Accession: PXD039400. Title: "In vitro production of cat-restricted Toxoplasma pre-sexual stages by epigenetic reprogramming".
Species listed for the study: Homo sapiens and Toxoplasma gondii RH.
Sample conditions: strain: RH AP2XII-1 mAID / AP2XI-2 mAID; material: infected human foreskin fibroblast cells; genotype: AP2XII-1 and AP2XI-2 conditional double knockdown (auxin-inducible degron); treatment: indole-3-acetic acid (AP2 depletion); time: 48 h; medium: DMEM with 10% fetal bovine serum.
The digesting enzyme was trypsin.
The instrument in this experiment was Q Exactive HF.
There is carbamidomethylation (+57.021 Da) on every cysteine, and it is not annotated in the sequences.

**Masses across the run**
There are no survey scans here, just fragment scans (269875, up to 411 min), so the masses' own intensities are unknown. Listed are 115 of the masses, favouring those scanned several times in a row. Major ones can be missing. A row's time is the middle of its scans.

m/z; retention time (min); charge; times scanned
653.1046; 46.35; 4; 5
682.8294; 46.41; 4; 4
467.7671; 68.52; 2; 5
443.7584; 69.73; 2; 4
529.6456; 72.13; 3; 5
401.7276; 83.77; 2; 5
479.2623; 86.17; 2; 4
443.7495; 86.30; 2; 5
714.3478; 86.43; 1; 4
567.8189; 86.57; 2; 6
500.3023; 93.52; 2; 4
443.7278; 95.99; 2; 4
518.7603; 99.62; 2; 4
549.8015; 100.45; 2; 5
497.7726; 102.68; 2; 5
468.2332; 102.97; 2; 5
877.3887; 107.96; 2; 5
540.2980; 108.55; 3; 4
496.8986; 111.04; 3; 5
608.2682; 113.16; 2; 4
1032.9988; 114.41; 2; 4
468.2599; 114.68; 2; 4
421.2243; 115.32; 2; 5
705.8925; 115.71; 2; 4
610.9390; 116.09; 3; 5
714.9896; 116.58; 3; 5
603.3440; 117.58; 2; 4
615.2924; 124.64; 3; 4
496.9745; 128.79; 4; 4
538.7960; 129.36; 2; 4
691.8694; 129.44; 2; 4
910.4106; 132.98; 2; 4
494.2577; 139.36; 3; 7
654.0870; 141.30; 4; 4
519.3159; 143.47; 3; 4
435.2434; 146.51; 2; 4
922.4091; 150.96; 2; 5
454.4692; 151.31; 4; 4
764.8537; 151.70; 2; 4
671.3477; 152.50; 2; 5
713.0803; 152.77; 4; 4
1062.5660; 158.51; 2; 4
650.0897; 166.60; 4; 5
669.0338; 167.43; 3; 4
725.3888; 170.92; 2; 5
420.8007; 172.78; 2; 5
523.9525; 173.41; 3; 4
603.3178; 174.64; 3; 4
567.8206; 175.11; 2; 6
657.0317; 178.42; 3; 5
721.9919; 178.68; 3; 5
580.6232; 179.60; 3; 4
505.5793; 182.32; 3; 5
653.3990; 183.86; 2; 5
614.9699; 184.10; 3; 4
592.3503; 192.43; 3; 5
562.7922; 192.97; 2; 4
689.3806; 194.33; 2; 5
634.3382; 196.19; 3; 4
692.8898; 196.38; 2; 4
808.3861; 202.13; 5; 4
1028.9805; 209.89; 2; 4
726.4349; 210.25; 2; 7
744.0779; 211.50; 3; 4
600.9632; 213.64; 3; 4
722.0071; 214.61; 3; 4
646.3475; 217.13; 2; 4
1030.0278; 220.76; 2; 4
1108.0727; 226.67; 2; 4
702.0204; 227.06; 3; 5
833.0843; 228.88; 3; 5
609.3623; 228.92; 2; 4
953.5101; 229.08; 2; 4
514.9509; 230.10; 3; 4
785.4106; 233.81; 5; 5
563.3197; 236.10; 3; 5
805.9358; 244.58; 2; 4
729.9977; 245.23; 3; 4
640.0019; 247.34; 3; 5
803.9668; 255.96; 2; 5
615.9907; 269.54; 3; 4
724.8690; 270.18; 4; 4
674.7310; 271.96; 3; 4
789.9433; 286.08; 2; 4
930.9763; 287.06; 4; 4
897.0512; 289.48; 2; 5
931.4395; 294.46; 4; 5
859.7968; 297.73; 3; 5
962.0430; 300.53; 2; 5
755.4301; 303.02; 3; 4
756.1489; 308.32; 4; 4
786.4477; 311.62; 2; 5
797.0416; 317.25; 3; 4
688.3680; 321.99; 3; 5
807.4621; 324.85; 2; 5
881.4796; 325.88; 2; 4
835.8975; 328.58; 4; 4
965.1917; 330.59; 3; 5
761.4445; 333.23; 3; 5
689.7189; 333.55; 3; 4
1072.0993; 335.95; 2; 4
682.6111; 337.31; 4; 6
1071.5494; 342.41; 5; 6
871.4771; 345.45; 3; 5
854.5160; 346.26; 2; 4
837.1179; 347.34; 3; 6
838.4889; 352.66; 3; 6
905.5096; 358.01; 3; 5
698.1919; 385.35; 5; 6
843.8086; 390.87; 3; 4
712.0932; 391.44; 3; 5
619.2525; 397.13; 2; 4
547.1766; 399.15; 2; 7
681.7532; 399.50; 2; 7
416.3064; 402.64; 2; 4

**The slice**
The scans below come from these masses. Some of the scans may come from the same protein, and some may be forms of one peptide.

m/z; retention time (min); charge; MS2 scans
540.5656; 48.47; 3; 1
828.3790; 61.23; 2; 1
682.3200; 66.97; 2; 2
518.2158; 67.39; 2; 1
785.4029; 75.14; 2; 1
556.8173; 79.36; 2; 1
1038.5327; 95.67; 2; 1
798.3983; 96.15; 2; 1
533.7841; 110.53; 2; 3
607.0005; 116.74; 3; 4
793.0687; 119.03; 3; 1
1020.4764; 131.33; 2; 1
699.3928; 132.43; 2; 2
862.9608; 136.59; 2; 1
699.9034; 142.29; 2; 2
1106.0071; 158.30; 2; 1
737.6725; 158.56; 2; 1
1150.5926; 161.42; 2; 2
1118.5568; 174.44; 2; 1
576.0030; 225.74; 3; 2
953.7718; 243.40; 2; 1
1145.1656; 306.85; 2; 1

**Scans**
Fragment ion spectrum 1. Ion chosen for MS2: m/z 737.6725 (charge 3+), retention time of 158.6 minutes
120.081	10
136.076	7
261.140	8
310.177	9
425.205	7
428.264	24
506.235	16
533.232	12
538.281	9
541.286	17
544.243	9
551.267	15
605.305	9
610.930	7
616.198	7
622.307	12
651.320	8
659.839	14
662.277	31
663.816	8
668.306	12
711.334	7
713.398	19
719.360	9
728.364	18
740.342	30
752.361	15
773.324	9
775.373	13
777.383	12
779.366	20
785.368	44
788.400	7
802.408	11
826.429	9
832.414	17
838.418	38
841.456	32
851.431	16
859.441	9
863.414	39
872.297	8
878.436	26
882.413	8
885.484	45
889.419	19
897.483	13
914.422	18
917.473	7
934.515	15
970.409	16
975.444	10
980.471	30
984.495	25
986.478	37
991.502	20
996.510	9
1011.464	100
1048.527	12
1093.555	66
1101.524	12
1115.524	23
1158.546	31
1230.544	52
Candidate: FICPEGSYVFPEYATSTDK
Confidence: strong, 90%
Peak annotations: immonium F at 120.081, immonium Y at 136.076, y9(2+) at 506.235, y5 at 551.267, y6 at 622.307, b7-H2O at 773.324, y7 at 785.368, y9 at 1011.464

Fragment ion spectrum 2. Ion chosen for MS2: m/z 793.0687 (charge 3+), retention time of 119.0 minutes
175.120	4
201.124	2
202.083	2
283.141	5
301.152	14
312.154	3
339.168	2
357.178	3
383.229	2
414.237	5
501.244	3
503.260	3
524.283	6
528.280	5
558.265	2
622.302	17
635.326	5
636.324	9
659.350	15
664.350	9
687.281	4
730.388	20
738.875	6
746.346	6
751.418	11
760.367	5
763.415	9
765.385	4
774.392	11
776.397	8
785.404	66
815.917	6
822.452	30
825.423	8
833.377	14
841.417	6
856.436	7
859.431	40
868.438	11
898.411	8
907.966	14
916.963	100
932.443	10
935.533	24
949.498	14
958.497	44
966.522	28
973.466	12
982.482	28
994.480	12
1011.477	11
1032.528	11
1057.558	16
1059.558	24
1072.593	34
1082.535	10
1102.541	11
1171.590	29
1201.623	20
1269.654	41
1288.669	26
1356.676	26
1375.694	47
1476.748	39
Candidate: NSVIMPSTATSSEHLAQVYSVR
Confidence: very strong, 99%
Peak annotations: y1 at 175.120, b2 at 202.083, b3-H2O at 283.141, b3 at 301.152, PSTA internal at 357.178, b4 at 414.237, y4 at 524.283, y11-NH3(2+) at 636.324, y13(2+) at 738.875, y6 at 751.418, y14-H2O(2+) at 765.385, y14(2+) at 774.392, y15-H2O(2+) at 815.917, y7 at 822.452, y16-H2O(2+) at 859.431, y16(2+) at 868.438, y17-H2O(2+) at 907.966, y17(2+) at 916.963, y8 at 935.533, y18(2+) at 982.482, y9 at 1072.593, y11 at 1288.669, y12 at 1375.694, y13 at 1476.748
Apparently also in the isolation window: LLSPDVVEAGVEQAR [z=2] - y4 at 503.260, y6 at 659.350, y7 at 730.388, y9 at 958.497, y12 at 1269.654, y13 at 1356.676

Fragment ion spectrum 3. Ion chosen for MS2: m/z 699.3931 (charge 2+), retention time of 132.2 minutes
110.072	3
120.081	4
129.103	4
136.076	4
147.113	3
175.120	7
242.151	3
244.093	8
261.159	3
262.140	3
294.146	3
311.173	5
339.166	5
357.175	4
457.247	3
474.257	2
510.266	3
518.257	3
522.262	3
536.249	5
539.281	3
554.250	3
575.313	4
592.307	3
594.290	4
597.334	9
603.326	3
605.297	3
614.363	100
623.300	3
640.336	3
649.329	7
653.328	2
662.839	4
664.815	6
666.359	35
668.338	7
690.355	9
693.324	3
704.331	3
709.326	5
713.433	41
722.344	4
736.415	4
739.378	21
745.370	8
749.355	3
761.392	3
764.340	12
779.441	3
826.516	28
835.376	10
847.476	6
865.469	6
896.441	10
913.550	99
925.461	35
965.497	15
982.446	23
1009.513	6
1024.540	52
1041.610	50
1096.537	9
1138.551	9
Candidate: ENLQSLVPGATLR
Confidence: very strong, 99%
Peak annotations: y1 at 175.120, LQ internal at 242.151, b2 at 244.093, b3-H2O at 339.166, b3 at 357.175, y6-NH3 at 597.334, y6 at 614.363, y7 at 713.433, y8 at 826.516, y9 at 913.550, y10 at 1041.610

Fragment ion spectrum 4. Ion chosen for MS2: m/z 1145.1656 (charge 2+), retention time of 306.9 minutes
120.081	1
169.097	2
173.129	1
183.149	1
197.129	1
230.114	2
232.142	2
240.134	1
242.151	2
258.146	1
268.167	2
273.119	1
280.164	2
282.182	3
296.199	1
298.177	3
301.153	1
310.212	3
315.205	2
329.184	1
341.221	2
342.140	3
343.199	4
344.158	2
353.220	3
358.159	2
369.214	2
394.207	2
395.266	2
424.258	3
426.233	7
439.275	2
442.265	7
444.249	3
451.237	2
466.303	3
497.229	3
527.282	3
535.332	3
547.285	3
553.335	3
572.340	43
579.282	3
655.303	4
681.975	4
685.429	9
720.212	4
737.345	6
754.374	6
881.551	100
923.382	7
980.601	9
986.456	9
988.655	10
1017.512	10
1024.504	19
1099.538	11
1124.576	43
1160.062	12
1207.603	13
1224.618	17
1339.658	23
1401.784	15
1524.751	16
Candidate: LVTGAITTTGFVFVPVLPSIQK via the M+1 peak
Confidence: weak, 60%
Competing matches: another sequence or form, weak, 40%
Peak annotations: immonium F at 120.081, TGA internal at 230.114, GAI internal at 242.151, y2-NH3 at 258.146, LPS-H2O internal at 280.164, b3-H2O at 296.199, LPS internal at 298.177, PVL internal at 310.212, SIQ internal at 329.184, TGAI internal at 343.199, b4-H2O at 353.220, b5-H2O at 424.258, PSIQ internal at 426.233, b5 at 442.265, GFVF internal at 451.237, y5 at 572.340, y6 at 685.429, y8 at 881.551, y9 at 980.601

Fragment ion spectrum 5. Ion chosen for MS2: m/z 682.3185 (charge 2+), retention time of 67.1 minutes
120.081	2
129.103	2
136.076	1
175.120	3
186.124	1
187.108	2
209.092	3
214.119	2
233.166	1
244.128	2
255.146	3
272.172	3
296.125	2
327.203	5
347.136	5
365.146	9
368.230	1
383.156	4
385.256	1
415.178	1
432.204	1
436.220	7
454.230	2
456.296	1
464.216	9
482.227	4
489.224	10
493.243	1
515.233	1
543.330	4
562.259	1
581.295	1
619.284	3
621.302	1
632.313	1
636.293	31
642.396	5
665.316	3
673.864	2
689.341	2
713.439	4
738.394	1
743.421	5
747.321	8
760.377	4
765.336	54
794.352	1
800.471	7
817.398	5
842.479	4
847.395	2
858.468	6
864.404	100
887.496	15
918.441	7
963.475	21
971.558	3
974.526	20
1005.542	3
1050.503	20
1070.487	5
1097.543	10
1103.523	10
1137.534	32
Candidate: EPSSVVEFGCPR
Confidence: very strong, 99%
Peak annotations: immonium F at 120.081, y1 at 175.120, SV internal at 187.108, b2-H2O at 209.092, y2-NH3 at 255.146, y2 at 272.172, b3-H2O at 296.125, b4-H2O at 383.156, y3-NH3 at 415.178, y3 at 432.204, b5-H2O at 482.227, y4 at 489.224, b6-H2O at 581.295, y5 at 636.293, y6-H2O at 747.321, y6 at 765.336, y7 at 864.404, y8 at 963.475, y9 at 1050.503, y10 at 1137.534

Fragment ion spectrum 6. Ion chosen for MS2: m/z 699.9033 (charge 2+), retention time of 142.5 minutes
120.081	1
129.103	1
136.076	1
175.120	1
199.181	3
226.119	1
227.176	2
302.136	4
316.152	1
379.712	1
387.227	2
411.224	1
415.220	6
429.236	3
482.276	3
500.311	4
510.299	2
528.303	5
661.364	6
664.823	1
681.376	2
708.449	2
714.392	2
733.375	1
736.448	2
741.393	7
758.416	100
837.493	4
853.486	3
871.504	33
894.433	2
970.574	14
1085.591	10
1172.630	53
Candidate: LLSDVLPGATLGSR
Confidence: very strong, 99%
Peak annotations: y1 at 175.120, a2 at 199.181, PGA internal at 226.119, b2 at 227.176, SDV internal at 302.136, LSD internal at 316.152, y8(2+) at 379.712, b4-H2O at 411.224, LSDV internal at 415.220, b4 at 429.236, a5 at 500.311, b5-H2O at 510.299, b5 at 528.303, y7 at 661.364, y8-NH3 at 741.393, y8 at 758.416, y9-H2O at 853.486, y9 at 871.504, y10 at 970.574, y11 at 1085.591, y12 at 1172.630

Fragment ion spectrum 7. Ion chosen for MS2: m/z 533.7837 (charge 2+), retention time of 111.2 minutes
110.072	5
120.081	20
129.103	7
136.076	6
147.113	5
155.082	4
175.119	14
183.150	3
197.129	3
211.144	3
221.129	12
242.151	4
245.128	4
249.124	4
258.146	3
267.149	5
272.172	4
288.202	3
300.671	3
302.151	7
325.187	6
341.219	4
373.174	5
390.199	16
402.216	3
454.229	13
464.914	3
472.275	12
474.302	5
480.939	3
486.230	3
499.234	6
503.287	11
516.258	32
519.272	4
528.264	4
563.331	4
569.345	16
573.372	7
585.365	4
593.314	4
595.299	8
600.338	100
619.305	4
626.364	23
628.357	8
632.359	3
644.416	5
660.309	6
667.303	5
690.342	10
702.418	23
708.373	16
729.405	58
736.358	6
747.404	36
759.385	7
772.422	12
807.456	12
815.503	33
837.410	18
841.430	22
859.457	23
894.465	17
Candidate: ATFFPLNEK
Confidence: very strong, 99%
Peak annotations: immonium F at 120.081, y1-H2O at 129.103, y1 at 147.113, b2-H2O at 155.082, y2-H2O at 258.146, y5(2+) at 300.671, b3-H2O at 302.151, PLN internal at 325.187, y3-NH3 at 373.174, y3 at 390.199, PLNE internal at 454.229, y4 at 503.287, y5 at 600.338, y6 at 747.404, y7 at 894.465

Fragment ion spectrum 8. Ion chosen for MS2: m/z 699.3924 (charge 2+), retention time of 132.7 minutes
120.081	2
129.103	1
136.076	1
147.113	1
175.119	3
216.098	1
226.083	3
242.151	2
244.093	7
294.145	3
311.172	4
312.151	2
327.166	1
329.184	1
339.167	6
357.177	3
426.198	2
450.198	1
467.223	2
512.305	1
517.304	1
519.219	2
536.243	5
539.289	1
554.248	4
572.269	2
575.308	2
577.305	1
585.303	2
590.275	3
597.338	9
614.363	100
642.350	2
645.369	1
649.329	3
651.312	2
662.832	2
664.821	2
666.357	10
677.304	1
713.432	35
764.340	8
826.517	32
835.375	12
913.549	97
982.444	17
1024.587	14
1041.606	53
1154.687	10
Same precursor as scan 3. The peaks in common include scan 3's b2, b3, y1, y6, y7, y8, y9 and y10.
Candidate: ENLQSLVPGATLR
Confidence: very strong, 99%
Peak annotations: y1 at 175.119, a2 at 216.098, b2-H2O at 226.083, LQ internal at 242.151, b2 at 244.093, PGAT internal at 327.166, a3 at 329.184, b3-H2O at 339.167, b3 at 357.177, b4-H2O at 467.223, y10-H2O(2+) at 512.305, b5 at 572.269, y6-NH3 at 597.338, y6 at 614.363, y7 at 713.432, y8 at 826.517, y9 at 913.549, y10-NH3 at 1024.587, y10 at 1041.606, y11 at 1154.687

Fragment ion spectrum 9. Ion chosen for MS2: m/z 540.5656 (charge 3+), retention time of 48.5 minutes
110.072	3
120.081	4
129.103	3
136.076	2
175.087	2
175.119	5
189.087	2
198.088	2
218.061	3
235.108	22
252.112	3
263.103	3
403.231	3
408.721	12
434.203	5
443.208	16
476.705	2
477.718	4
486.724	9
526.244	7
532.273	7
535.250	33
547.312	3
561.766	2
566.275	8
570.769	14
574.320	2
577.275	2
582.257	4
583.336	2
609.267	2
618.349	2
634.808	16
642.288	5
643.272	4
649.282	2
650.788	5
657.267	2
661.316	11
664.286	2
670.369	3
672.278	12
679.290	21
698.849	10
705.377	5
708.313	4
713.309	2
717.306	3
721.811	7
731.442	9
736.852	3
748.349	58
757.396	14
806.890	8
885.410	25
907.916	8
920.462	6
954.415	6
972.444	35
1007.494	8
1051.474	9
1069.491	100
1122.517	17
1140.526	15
Candidate: DFGCAPSHSEEVER
Confidence: very strong, 99%
Peak annotations: immonium H at 110.072, immonium F at 120.081, y1 at 175.119, GC internal at 218.061, a2 at 235.108, b2 at 263.103, y3 at 403.231, y7-H2O(2+) at 434.203, y7(2+) at 443.208, y8-H2O(2+) at 477.718, y8(2+) at 486.724, y9-H2O(2+) at 526.244, y4 at 532.273, y9(2+) at 535.250, y10-H2O(2+) at 561.766, y10(2+) at 570.769, y11(2+) at 650.788, y5 at 661.316, y12(2+) at 679.290, y6 at 748.349, y7 at 885.410, y8 at 972.444, y9-H2O at 1051.474, y9 at 1069.491, y10-H2O at 1122.517, y10 at 1140.526

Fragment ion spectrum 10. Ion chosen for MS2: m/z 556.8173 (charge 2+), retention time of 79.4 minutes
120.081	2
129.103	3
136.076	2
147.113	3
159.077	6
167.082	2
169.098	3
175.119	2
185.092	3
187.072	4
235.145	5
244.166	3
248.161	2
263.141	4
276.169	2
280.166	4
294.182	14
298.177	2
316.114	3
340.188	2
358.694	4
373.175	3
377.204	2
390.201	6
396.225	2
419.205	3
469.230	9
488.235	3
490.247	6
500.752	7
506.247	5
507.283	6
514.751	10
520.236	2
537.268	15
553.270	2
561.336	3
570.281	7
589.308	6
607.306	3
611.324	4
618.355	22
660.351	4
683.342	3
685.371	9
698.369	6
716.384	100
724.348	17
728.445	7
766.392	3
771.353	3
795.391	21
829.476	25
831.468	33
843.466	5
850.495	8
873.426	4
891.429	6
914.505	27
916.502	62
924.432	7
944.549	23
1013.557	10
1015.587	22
Candidate: VPSLPLEETK
Confidence: very strong, 99%
Peak annotations: y1-H2O at 129.103, y1 at 147.113, y2 at 248.161, PSL-H2O internal at 280.166, PSL internal at 298.177, PLE internal at 340.188, y6(2+) at 358.694, y3 at 377.204, PLEE internal at 469.230, y4-H2O at 488.235, y4 at 506.247, y9(2+) at 507.283, PLEET internal at 570.281, y6-H2O at 698.369, y6 at 716.384, y7 at 829.476, y8 at 916.502, y9 at 1013.557

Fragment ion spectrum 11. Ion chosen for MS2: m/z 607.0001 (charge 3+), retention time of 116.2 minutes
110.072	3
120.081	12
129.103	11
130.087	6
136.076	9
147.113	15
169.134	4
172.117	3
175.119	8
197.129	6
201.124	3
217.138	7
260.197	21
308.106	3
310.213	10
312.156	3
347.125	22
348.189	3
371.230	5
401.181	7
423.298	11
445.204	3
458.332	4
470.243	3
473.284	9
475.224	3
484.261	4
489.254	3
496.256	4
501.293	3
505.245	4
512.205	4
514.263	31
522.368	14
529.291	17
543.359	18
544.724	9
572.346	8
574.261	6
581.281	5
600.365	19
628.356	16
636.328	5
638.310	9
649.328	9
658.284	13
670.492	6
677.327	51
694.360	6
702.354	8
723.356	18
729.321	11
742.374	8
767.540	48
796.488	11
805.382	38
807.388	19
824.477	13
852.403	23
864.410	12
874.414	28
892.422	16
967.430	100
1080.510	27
Candidate: ERDIYQSCPVIIVVK
Confidence: very strong, 99%
Peak annotations: y1-H2O at 129.103, y1-NH3 at 130.087, immonium Y at 136.076, y1 at 147.113, PVI internal at 310.213, b3 at 401.181, PVII internal at 423.298, y4 at 458.332, CPVI internal at 470.243, b4-H2O at 496.256, b4 at 514.263, PVIIV internal at 522.368, a5 at 649.328, y6 at 670.492, b5 at 677.327, y7 at 767.540, b6 at 805.382, b7-H2O at 874.414, b7 at 892.422

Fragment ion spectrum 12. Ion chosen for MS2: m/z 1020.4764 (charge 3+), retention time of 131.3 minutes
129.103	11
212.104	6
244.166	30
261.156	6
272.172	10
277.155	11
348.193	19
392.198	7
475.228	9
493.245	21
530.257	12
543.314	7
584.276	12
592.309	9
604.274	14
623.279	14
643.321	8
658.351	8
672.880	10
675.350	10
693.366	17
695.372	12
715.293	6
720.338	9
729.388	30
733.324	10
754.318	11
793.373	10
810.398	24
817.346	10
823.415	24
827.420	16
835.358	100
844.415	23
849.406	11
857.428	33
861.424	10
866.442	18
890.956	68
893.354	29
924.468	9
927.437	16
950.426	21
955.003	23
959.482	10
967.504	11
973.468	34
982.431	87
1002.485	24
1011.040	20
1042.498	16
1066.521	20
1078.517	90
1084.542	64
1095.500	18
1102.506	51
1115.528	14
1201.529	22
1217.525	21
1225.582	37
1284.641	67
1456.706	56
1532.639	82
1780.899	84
Candidate: IEKPGGSASFECPDGSTIFPDHADALDPK via the M+1 peak
Confidence: strong, 90%
Peak annotations: y1-H2O at 129.103, PGG internal at 212.104, y2 at 244.166, y5 at 543.314, b12-H2O(2+) at 623.279, y6 at 658.351, y7 at 729.388, b9-NH3 at 810.398, b9 at 827.420, y8-NH3 at 849.406, y8 at 866.442, b19-NH3(2+) at 982.431, y10 at 1078.517, y11 at 1225.582, b15 at 1532.639

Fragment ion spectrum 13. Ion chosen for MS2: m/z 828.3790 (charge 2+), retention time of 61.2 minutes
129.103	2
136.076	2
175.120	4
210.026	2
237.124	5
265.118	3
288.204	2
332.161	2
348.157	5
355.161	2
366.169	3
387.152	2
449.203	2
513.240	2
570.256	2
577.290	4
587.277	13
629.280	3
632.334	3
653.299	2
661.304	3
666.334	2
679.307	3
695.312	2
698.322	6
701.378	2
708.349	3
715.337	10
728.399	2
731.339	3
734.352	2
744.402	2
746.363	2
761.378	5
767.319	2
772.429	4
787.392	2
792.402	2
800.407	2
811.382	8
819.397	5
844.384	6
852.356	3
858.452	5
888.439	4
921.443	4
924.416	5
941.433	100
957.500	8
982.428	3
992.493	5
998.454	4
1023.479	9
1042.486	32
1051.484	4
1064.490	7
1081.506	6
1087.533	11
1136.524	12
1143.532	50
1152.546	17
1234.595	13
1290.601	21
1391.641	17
Candidate: TYTFTTPEQPAEDR
Confidence: strong, 90%
Peak annotations: immonium Y at 136.076, y1 at 175.120, a2 at 237.124, b2 at 265.118, b3-H2O at 348.157, PEQ internal at 355.161, b3 at 366.169, b4 at 513.240, y5-NH3 at 570.256, y5 at 587.277, y6-NH3 at 698.322, b6 at 715.337, y7 at 844.384, y8-NH3 at 924.416, b8 at 941.433, y9 at 1042.486, b9-H2O at 1051.484, y10 at 1143.532, y11 at 1290.601, y12 at 1391.641

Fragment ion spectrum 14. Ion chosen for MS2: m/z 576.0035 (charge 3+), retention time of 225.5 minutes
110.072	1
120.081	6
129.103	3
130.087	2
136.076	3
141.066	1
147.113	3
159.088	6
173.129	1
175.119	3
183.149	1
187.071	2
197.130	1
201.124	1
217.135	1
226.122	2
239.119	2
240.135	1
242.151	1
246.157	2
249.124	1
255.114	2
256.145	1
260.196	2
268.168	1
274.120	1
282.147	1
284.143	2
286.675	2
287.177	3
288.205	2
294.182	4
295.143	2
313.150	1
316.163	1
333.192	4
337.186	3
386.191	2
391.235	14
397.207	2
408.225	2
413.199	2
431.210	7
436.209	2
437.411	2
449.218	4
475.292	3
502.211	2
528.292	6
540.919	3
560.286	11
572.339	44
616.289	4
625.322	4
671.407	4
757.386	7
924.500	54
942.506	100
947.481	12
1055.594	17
Candidate: EFLRPLADLVPGASLK
Confidence: strong, 90%
Peak annotations: immonium F at 120.081, y1-H2O at 129.103, y1-NH3 at 130.087, y1 at 147.113, AD internal at 187.071, VP internal at 197.130, y4-NH3(2+) at 201.124, a2 at 249.124, y2 at 260.196, y6(2+) at 286.675, PGAS internal at 313.150, PLAD internal at 397.207, y5 at 475.292, b9(2+) at 528.292, y6 at 572.339, y7 at 671.407, b8-H2O at 924.500, b8 at 942.506, b9 at 1055.594

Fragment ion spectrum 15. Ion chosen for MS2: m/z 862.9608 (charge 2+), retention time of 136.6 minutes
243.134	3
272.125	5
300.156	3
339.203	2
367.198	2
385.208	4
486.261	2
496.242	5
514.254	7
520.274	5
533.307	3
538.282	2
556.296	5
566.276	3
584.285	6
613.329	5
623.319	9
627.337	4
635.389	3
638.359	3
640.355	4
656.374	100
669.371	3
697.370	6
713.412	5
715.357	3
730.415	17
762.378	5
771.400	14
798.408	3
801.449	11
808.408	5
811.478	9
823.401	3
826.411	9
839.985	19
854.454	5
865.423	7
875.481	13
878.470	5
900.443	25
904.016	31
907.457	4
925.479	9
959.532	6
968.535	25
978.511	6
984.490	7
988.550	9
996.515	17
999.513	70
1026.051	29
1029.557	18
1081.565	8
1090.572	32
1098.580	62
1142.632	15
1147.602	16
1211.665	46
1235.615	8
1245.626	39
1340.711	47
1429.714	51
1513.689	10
Candidate: EAAIELVVEDPSTPVR
Confidence: very strong, 99%
Peak annotations: IE internal at 243.134, b3 at 272.125, b4-H2O at 367.198, b4 at 385.208, b5-H2O at 496.242, b5 at 514.254, b6 at 627.337, y6-H2O at 638.359, y6 at 656.374, y7 at 771.400, y8 at 900.443, y9 at 999.513, y10 at 1098.580, y11 at 1211.665, b12-H2O at 1235.615, y12 at 1340.711

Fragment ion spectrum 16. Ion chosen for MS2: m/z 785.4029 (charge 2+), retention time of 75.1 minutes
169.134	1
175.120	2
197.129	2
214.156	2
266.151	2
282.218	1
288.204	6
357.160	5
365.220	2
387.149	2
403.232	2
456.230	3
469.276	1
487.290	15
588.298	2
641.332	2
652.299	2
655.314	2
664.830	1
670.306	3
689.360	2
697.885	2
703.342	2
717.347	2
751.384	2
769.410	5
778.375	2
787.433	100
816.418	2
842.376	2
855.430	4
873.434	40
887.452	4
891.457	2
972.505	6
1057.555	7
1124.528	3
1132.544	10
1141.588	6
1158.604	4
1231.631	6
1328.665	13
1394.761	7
Candidate: QLPVCVPSSDPSVGK
Confidence: strong, 90%
Peak annotations: a2 at 214.156, PVC internal at 357.160, PVCV internal at 456.230, y5-H2O at 469.276, y5 at 487.290, y13(2+) at 664.830, y7 at 689.360, y9-H2O at 855.430, y9 at 873.434, y10 at 972.505, y11 at 1132.544, y13 at 1328.665
Apparently also in the isolation window: GAGTGGLGLAVEGPSEAK [z=2] - y6 at 588.298, y7 at 717.347, y8 at 816.418, y9 at 887.452, y11 at 1057.555

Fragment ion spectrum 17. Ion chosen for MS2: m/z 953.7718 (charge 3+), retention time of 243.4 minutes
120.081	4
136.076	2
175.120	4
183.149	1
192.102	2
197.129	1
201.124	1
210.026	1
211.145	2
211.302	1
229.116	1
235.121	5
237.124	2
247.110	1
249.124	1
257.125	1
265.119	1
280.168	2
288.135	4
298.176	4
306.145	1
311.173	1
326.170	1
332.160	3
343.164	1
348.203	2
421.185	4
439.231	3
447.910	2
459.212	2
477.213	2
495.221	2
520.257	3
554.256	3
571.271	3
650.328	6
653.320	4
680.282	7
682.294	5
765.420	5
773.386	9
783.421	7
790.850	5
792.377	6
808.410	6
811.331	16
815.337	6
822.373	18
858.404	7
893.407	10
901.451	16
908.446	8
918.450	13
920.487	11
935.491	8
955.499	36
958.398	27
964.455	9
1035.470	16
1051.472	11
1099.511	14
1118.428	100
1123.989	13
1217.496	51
Candidate: YTFTVPHLPAEQ[+0.9840]QQVCFMCVMDR via the M+1 peak
Confidence: very weak, 30%
Competing matches: YTFTVPHLPAEQQQVCFMCVMDR via the M+2 peak, very weak, 25%; YTFTVPHLPAEQQ[+0.9840]QVCFMCVMDR via the M+1 peak, very weak, 20%; YTFTVPHLPAEQQQ[+0.9840]VCFMCVMDR via the M+1 peak, very weak, 15%
Either deamidation, or the instrument picked a heavier isotope.
Peak annotations (best match): immonium F at 120.081, immonium Y at 136.076, y1 at 175.120, LP-CO internal at 183.149, VP internal at 197.129, TV internal at 201.124, LP internal at 211.145, PH internal at 235.121, a2 at 237.124, b2-H2O at 247.110, TF internal at 249.124, QQ internal at 257.125, b2 at 265.119, TVP-H2O internal at 280.168, TVP internal at 298.176, PHL internal at 348.203, y3 at 421.185, b4-H2O at 495.221, y4 at 520.257, y5 at 680.282, y6 at 811.331, y7 at 958.398, y8 at 1118.428, y18(2+) at 1123.989, y9 at 1217.496

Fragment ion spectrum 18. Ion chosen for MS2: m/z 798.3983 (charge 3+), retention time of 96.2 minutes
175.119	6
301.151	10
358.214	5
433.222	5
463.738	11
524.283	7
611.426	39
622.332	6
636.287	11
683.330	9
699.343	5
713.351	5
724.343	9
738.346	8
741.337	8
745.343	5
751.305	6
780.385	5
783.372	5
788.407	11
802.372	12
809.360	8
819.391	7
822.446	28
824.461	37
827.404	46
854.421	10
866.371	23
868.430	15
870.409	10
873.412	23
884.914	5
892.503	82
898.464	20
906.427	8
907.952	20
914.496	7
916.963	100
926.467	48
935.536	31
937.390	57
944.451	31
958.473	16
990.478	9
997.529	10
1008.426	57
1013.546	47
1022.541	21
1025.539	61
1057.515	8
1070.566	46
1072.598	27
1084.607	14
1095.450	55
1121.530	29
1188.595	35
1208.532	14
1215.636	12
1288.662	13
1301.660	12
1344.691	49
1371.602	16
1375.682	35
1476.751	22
Compared with scan 2, this peptide measures about 15.99 Da heavier. Shared peaks include that scan's y7, y8, y9, y11, y12, y13, y16(2+) and y17(2+). Shifted by that mass, divided by the ion's charge: scan 2's y18(2+) to 990.478.
Candidate: NSVIM[+15.9949]PSTATSSEHLAQVYSVR
Confidence: very strong, 99%
Peak annotations: y1 at 175.119, b3 at 301.151, y4 at 524.283, b7 at 745.343, y7 at 822.446, y16(2+) at 868.430, y17-H2O(2+) at 907.952, y17(2+) at 916.963, y8 at 935.536, y18(2+) at 990.478, y9 at 1072.598, y11 at 1288.662, y12 at 1375.682, y13 at 1476.751

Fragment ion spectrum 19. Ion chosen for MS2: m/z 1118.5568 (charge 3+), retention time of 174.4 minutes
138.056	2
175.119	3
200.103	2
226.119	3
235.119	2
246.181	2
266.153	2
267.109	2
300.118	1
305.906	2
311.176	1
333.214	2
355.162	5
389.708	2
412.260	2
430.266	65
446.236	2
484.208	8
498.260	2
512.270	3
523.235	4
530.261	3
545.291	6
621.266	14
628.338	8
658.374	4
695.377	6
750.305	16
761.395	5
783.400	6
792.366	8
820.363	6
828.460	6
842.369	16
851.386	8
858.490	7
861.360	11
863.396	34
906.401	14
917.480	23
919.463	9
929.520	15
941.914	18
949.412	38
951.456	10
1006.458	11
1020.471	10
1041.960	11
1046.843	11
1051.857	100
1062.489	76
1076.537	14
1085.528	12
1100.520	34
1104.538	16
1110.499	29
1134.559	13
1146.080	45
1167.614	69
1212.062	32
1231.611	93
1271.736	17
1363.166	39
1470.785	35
Candidate: AQPQEEHELPVCTPHEQAGTALTGLLDPSVK via the M+1 peak
Confidence: strong, 90%
Peak annotations: b2 at 200.103, y2 at 246.181, DPS internal at 300.118, y3 at 333.214, PQE internal at 355.162, y4-H2O at 412.260, y4 at 430.266, PQEE internal at 484.208, b9-NH3(2+) at 523.235, y5 at 545.291, PQEEH internal at 621.266, y6 at 658.374, PQEEHE internal at 750.305, a7 at 792.366, b7 at 820.363, y18(2+) at 917.480, y9 at 929.520, b16(2+) at 941.914, b8 at 949.412, y29(3+) at 1051.857, b9 at 1062.489, y22(2+) at 1146.080, y13 at 1271.736

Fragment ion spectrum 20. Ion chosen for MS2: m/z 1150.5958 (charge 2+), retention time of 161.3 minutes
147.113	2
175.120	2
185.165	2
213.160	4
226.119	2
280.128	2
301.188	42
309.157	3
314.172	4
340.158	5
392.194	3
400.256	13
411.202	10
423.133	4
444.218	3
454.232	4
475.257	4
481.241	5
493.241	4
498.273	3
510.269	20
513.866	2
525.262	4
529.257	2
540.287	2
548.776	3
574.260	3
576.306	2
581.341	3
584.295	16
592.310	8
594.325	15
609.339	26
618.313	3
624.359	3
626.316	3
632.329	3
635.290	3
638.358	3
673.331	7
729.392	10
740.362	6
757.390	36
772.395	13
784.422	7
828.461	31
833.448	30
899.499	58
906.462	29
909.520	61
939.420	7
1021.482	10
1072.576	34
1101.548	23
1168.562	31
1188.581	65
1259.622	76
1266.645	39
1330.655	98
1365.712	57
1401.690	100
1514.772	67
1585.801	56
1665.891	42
Candidate: LVFDCPPNTALYPQNAVVPGK
Confidence: strong, 90%
Peak annotations: y1 at 147.113, a2 at 185.165, b2 at 213.160, y3 at 301.188, y4 at 400.256, b4 at 475.257, b5 at 635.290, y16(2+) at 833.448, y9 at 909.520, y10 at 1072.576, y16 at 1665.891

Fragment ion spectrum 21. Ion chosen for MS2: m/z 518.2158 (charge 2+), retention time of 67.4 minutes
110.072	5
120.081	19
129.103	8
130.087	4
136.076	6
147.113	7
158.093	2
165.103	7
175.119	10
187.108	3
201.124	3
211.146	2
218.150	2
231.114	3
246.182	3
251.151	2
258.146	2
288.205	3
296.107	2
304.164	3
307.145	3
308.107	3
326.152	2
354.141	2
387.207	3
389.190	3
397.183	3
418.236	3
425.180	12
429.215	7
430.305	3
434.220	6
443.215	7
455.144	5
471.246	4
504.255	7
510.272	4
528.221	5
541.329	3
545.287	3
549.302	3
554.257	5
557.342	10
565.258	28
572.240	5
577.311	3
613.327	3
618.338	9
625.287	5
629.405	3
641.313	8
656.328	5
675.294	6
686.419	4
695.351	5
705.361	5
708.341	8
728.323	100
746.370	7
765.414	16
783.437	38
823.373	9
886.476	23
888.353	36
Candidate: FCYMCVR
Confidence: very strong, 99%
Peak annotations: immonium F at 120.081, immonium Y at 136.076, y1-NH3 at 158.093, y1 at 175.119, b2 at 308.107, y3 at 434.220, CYM internal at 455.144, y4 at 565.258, y5 at 728.323, y6 at 888.353

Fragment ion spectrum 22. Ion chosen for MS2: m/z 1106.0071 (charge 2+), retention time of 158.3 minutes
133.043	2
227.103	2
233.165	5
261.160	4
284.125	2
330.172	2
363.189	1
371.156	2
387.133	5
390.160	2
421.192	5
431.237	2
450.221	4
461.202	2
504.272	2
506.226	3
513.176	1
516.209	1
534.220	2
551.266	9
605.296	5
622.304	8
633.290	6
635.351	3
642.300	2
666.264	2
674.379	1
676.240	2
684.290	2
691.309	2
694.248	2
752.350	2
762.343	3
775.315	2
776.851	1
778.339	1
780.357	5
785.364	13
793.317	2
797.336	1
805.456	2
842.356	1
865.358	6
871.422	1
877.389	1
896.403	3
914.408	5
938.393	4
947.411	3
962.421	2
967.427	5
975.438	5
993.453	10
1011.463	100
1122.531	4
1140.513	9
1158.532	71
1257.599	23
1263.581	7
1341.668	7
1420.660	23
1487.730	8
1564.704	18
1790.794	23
Same neutral mass as scan 1, in a different charge state and at about the same time. The peaks in common include that scan's y5, y6, y7 and y9.
Candidate: FICPEGSYVFPEYATSTDK
Confidence: very strong, 99%
Peak annotations: immonium C(cam) at 133.043, PE internal at 227.103, a2 at 233.165, b2 at 261.160, PEG internal at 284.125, y3 at 363.189, PEGS internal at 371.156, CPE internal at 387.133, b3 at 421.192, y4 at 450.221, PEYA internal at 461.202, PEGSY internal at 534.220, y5 at 551.266, y6 at 622.304, PEGSYV internal at 633.290, y7 at 785.364, y8-H2O at 896.403, y8 at 914.408, y9-H2O at 993.453, y9 at 1011.463, y10-H2O at 1140.513, y10 at 1158.532, y11 at 1257.599, y12 at 1420.660, y14 at 1564.704, y16 at 1790.794

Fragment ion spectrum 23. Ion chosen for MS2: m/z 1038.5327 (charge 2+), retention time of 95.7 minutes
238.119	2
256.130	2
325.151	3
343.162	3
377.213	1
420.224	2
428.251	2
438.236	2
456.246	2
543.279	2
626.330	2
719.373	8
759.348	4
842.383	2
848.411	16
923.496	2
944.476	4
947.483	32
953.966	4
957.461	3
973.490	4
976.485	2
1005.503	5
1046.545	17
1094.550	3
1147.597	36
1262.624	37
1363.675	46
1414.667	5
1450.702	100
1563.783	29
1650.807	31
Candidate: AVPSASLSTDTVVENEVTTR
Confidence: very strong, 99%
Peak annotations: PSA-H2O internal at 238.119, PSA internal at 256.130, VEN-H2O internal at 325.151, VEN internal at 343.162, y3 at 377.213, PSASL internal at 456.246, PSASLS internal at 543.279, y6 at 719.373, y7 at 848.411, y18-H2O(2+) at 944.476, y8 at 947.483, y9 at 1046.545, y10 at 1147.597, y11 at 1262.624, y12 at 1363.675, y13 at 1450.702, y14 at 1563.783, y15 at 1650.807

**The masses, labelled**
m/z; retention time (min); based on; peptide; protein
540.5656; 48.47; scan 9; DFGCAPSHSEEVER; SAG-related sequence SRS44 (B9QEX1)
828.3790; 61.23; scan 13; TYTFTTPEQPAEDR; SAG-related sequence SRS44 (B9QEX1)
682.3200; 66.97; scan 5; EPSSVVEFGCPR; SAG-related sequence SRS44 (B9QEX1)
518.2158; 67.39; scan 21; FCYMCVR; SAG-related sequence SRS44 (B9QEX1)
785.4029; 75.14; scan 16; QLPVCVPSSDPSVGK; SAG-related sequence SRS44 (B9QEX1)
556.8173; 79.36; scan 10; VPSLPLEETK; SAG-related sequence SRS44 (B9QEX1)
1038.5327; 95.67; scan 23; AVPSASLSTDTVVENEVTTR; SAG-related sequence SRS44 (B9QEX1)
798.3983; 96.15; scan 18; NSVIM[+15.9949]PSTATSSEHLAQVYSVR; SAG-related sequence SRS44 (B9QEX1)
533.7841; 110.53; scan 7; ATFFPLNEK; SAG-related sequence SRS44 (B9QEX1)
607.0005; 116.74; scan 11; ERDIYQSCPVIIVVK; SAG-related sequence SRS44 (B9QEX1)
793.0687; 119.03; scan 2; NSVIMPSTATSSEHLAQVYSVR; SAG-related sequence SRS44 (B9QEX1)
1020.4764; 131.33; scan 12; IEKPGGSASFECPDGSTIFPDHADALDPK via the M+1 peak; SAG-related sequence SRS44 (B9QEX1)
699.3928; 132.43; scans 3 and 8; ENLQSLVPGATLR; SAG-related sequence SRS44 (B9QEX1)
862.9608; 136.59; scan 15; EAAIELVVEDPSTPVR; SAG-related sequence SRS44 (B9QEX1)
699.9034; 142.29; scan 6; LLSDVLPGATLGSR; SAG-related sequence SRS44 (B9QEX1)
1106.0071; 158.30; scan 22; FICPEGSYVFPEYATSTDK; SAG-related sequence SRS44 (B9QEX1)
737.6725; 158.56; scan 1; FICPEGSYVFPEYATSTDK; SAG-related sequence SRS44 (B9QEX1)
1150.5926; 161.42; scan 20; LVFDCPPNTALYPQNAVVPGK; SAG-related sequence SRS44 (B9QEX1)
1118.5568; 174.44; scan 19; AQPQEEHELPVCTPHEQAGTALTGLLDPSVK via the M+1 peak; SAG-related sequence SRS44 (B9QEX1)
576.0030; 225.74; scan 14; EFLRPLADLVPGASLK; SAG-related sequence SRS44 (B9QEX1)
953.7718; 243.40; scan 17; YTFTVPHLPAEQ[+0.9840]QQVCFMCVMDR via the M+1 peak (uncertain); SAG-related sequence SRS44 (B9QEX1)
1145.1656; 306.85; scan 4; LVTGAITTTGFVFVPVLPSIQK via the M+1 peak (uncertain); SAG-related sequence SRS44 (B9QEX1), if the peptide is right

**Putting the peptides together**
- Scans 1, 2, 3, 5, 6, 7, 8, 9, 10, 11, 12, 13, 14, 15, 16, 17, 18, 19, 20, 21, 22 and 23: 19 peptides of SAG-related sequence SRS44 (BN1205_081610, B9QEX1, Toxoplasma gondii). These scans cover residues 957-970, 1047-1081, 1101-1113, 1126-1139, 1141-1162, 1172-1202, 1254-1273, 1279-1288, 1357-1386, 1469-1483, 1495-1523, 1564-1586, 1636-1669, 1678-1693 and 1752-1765 of its 2347 residues. Scan 4 may belong here too.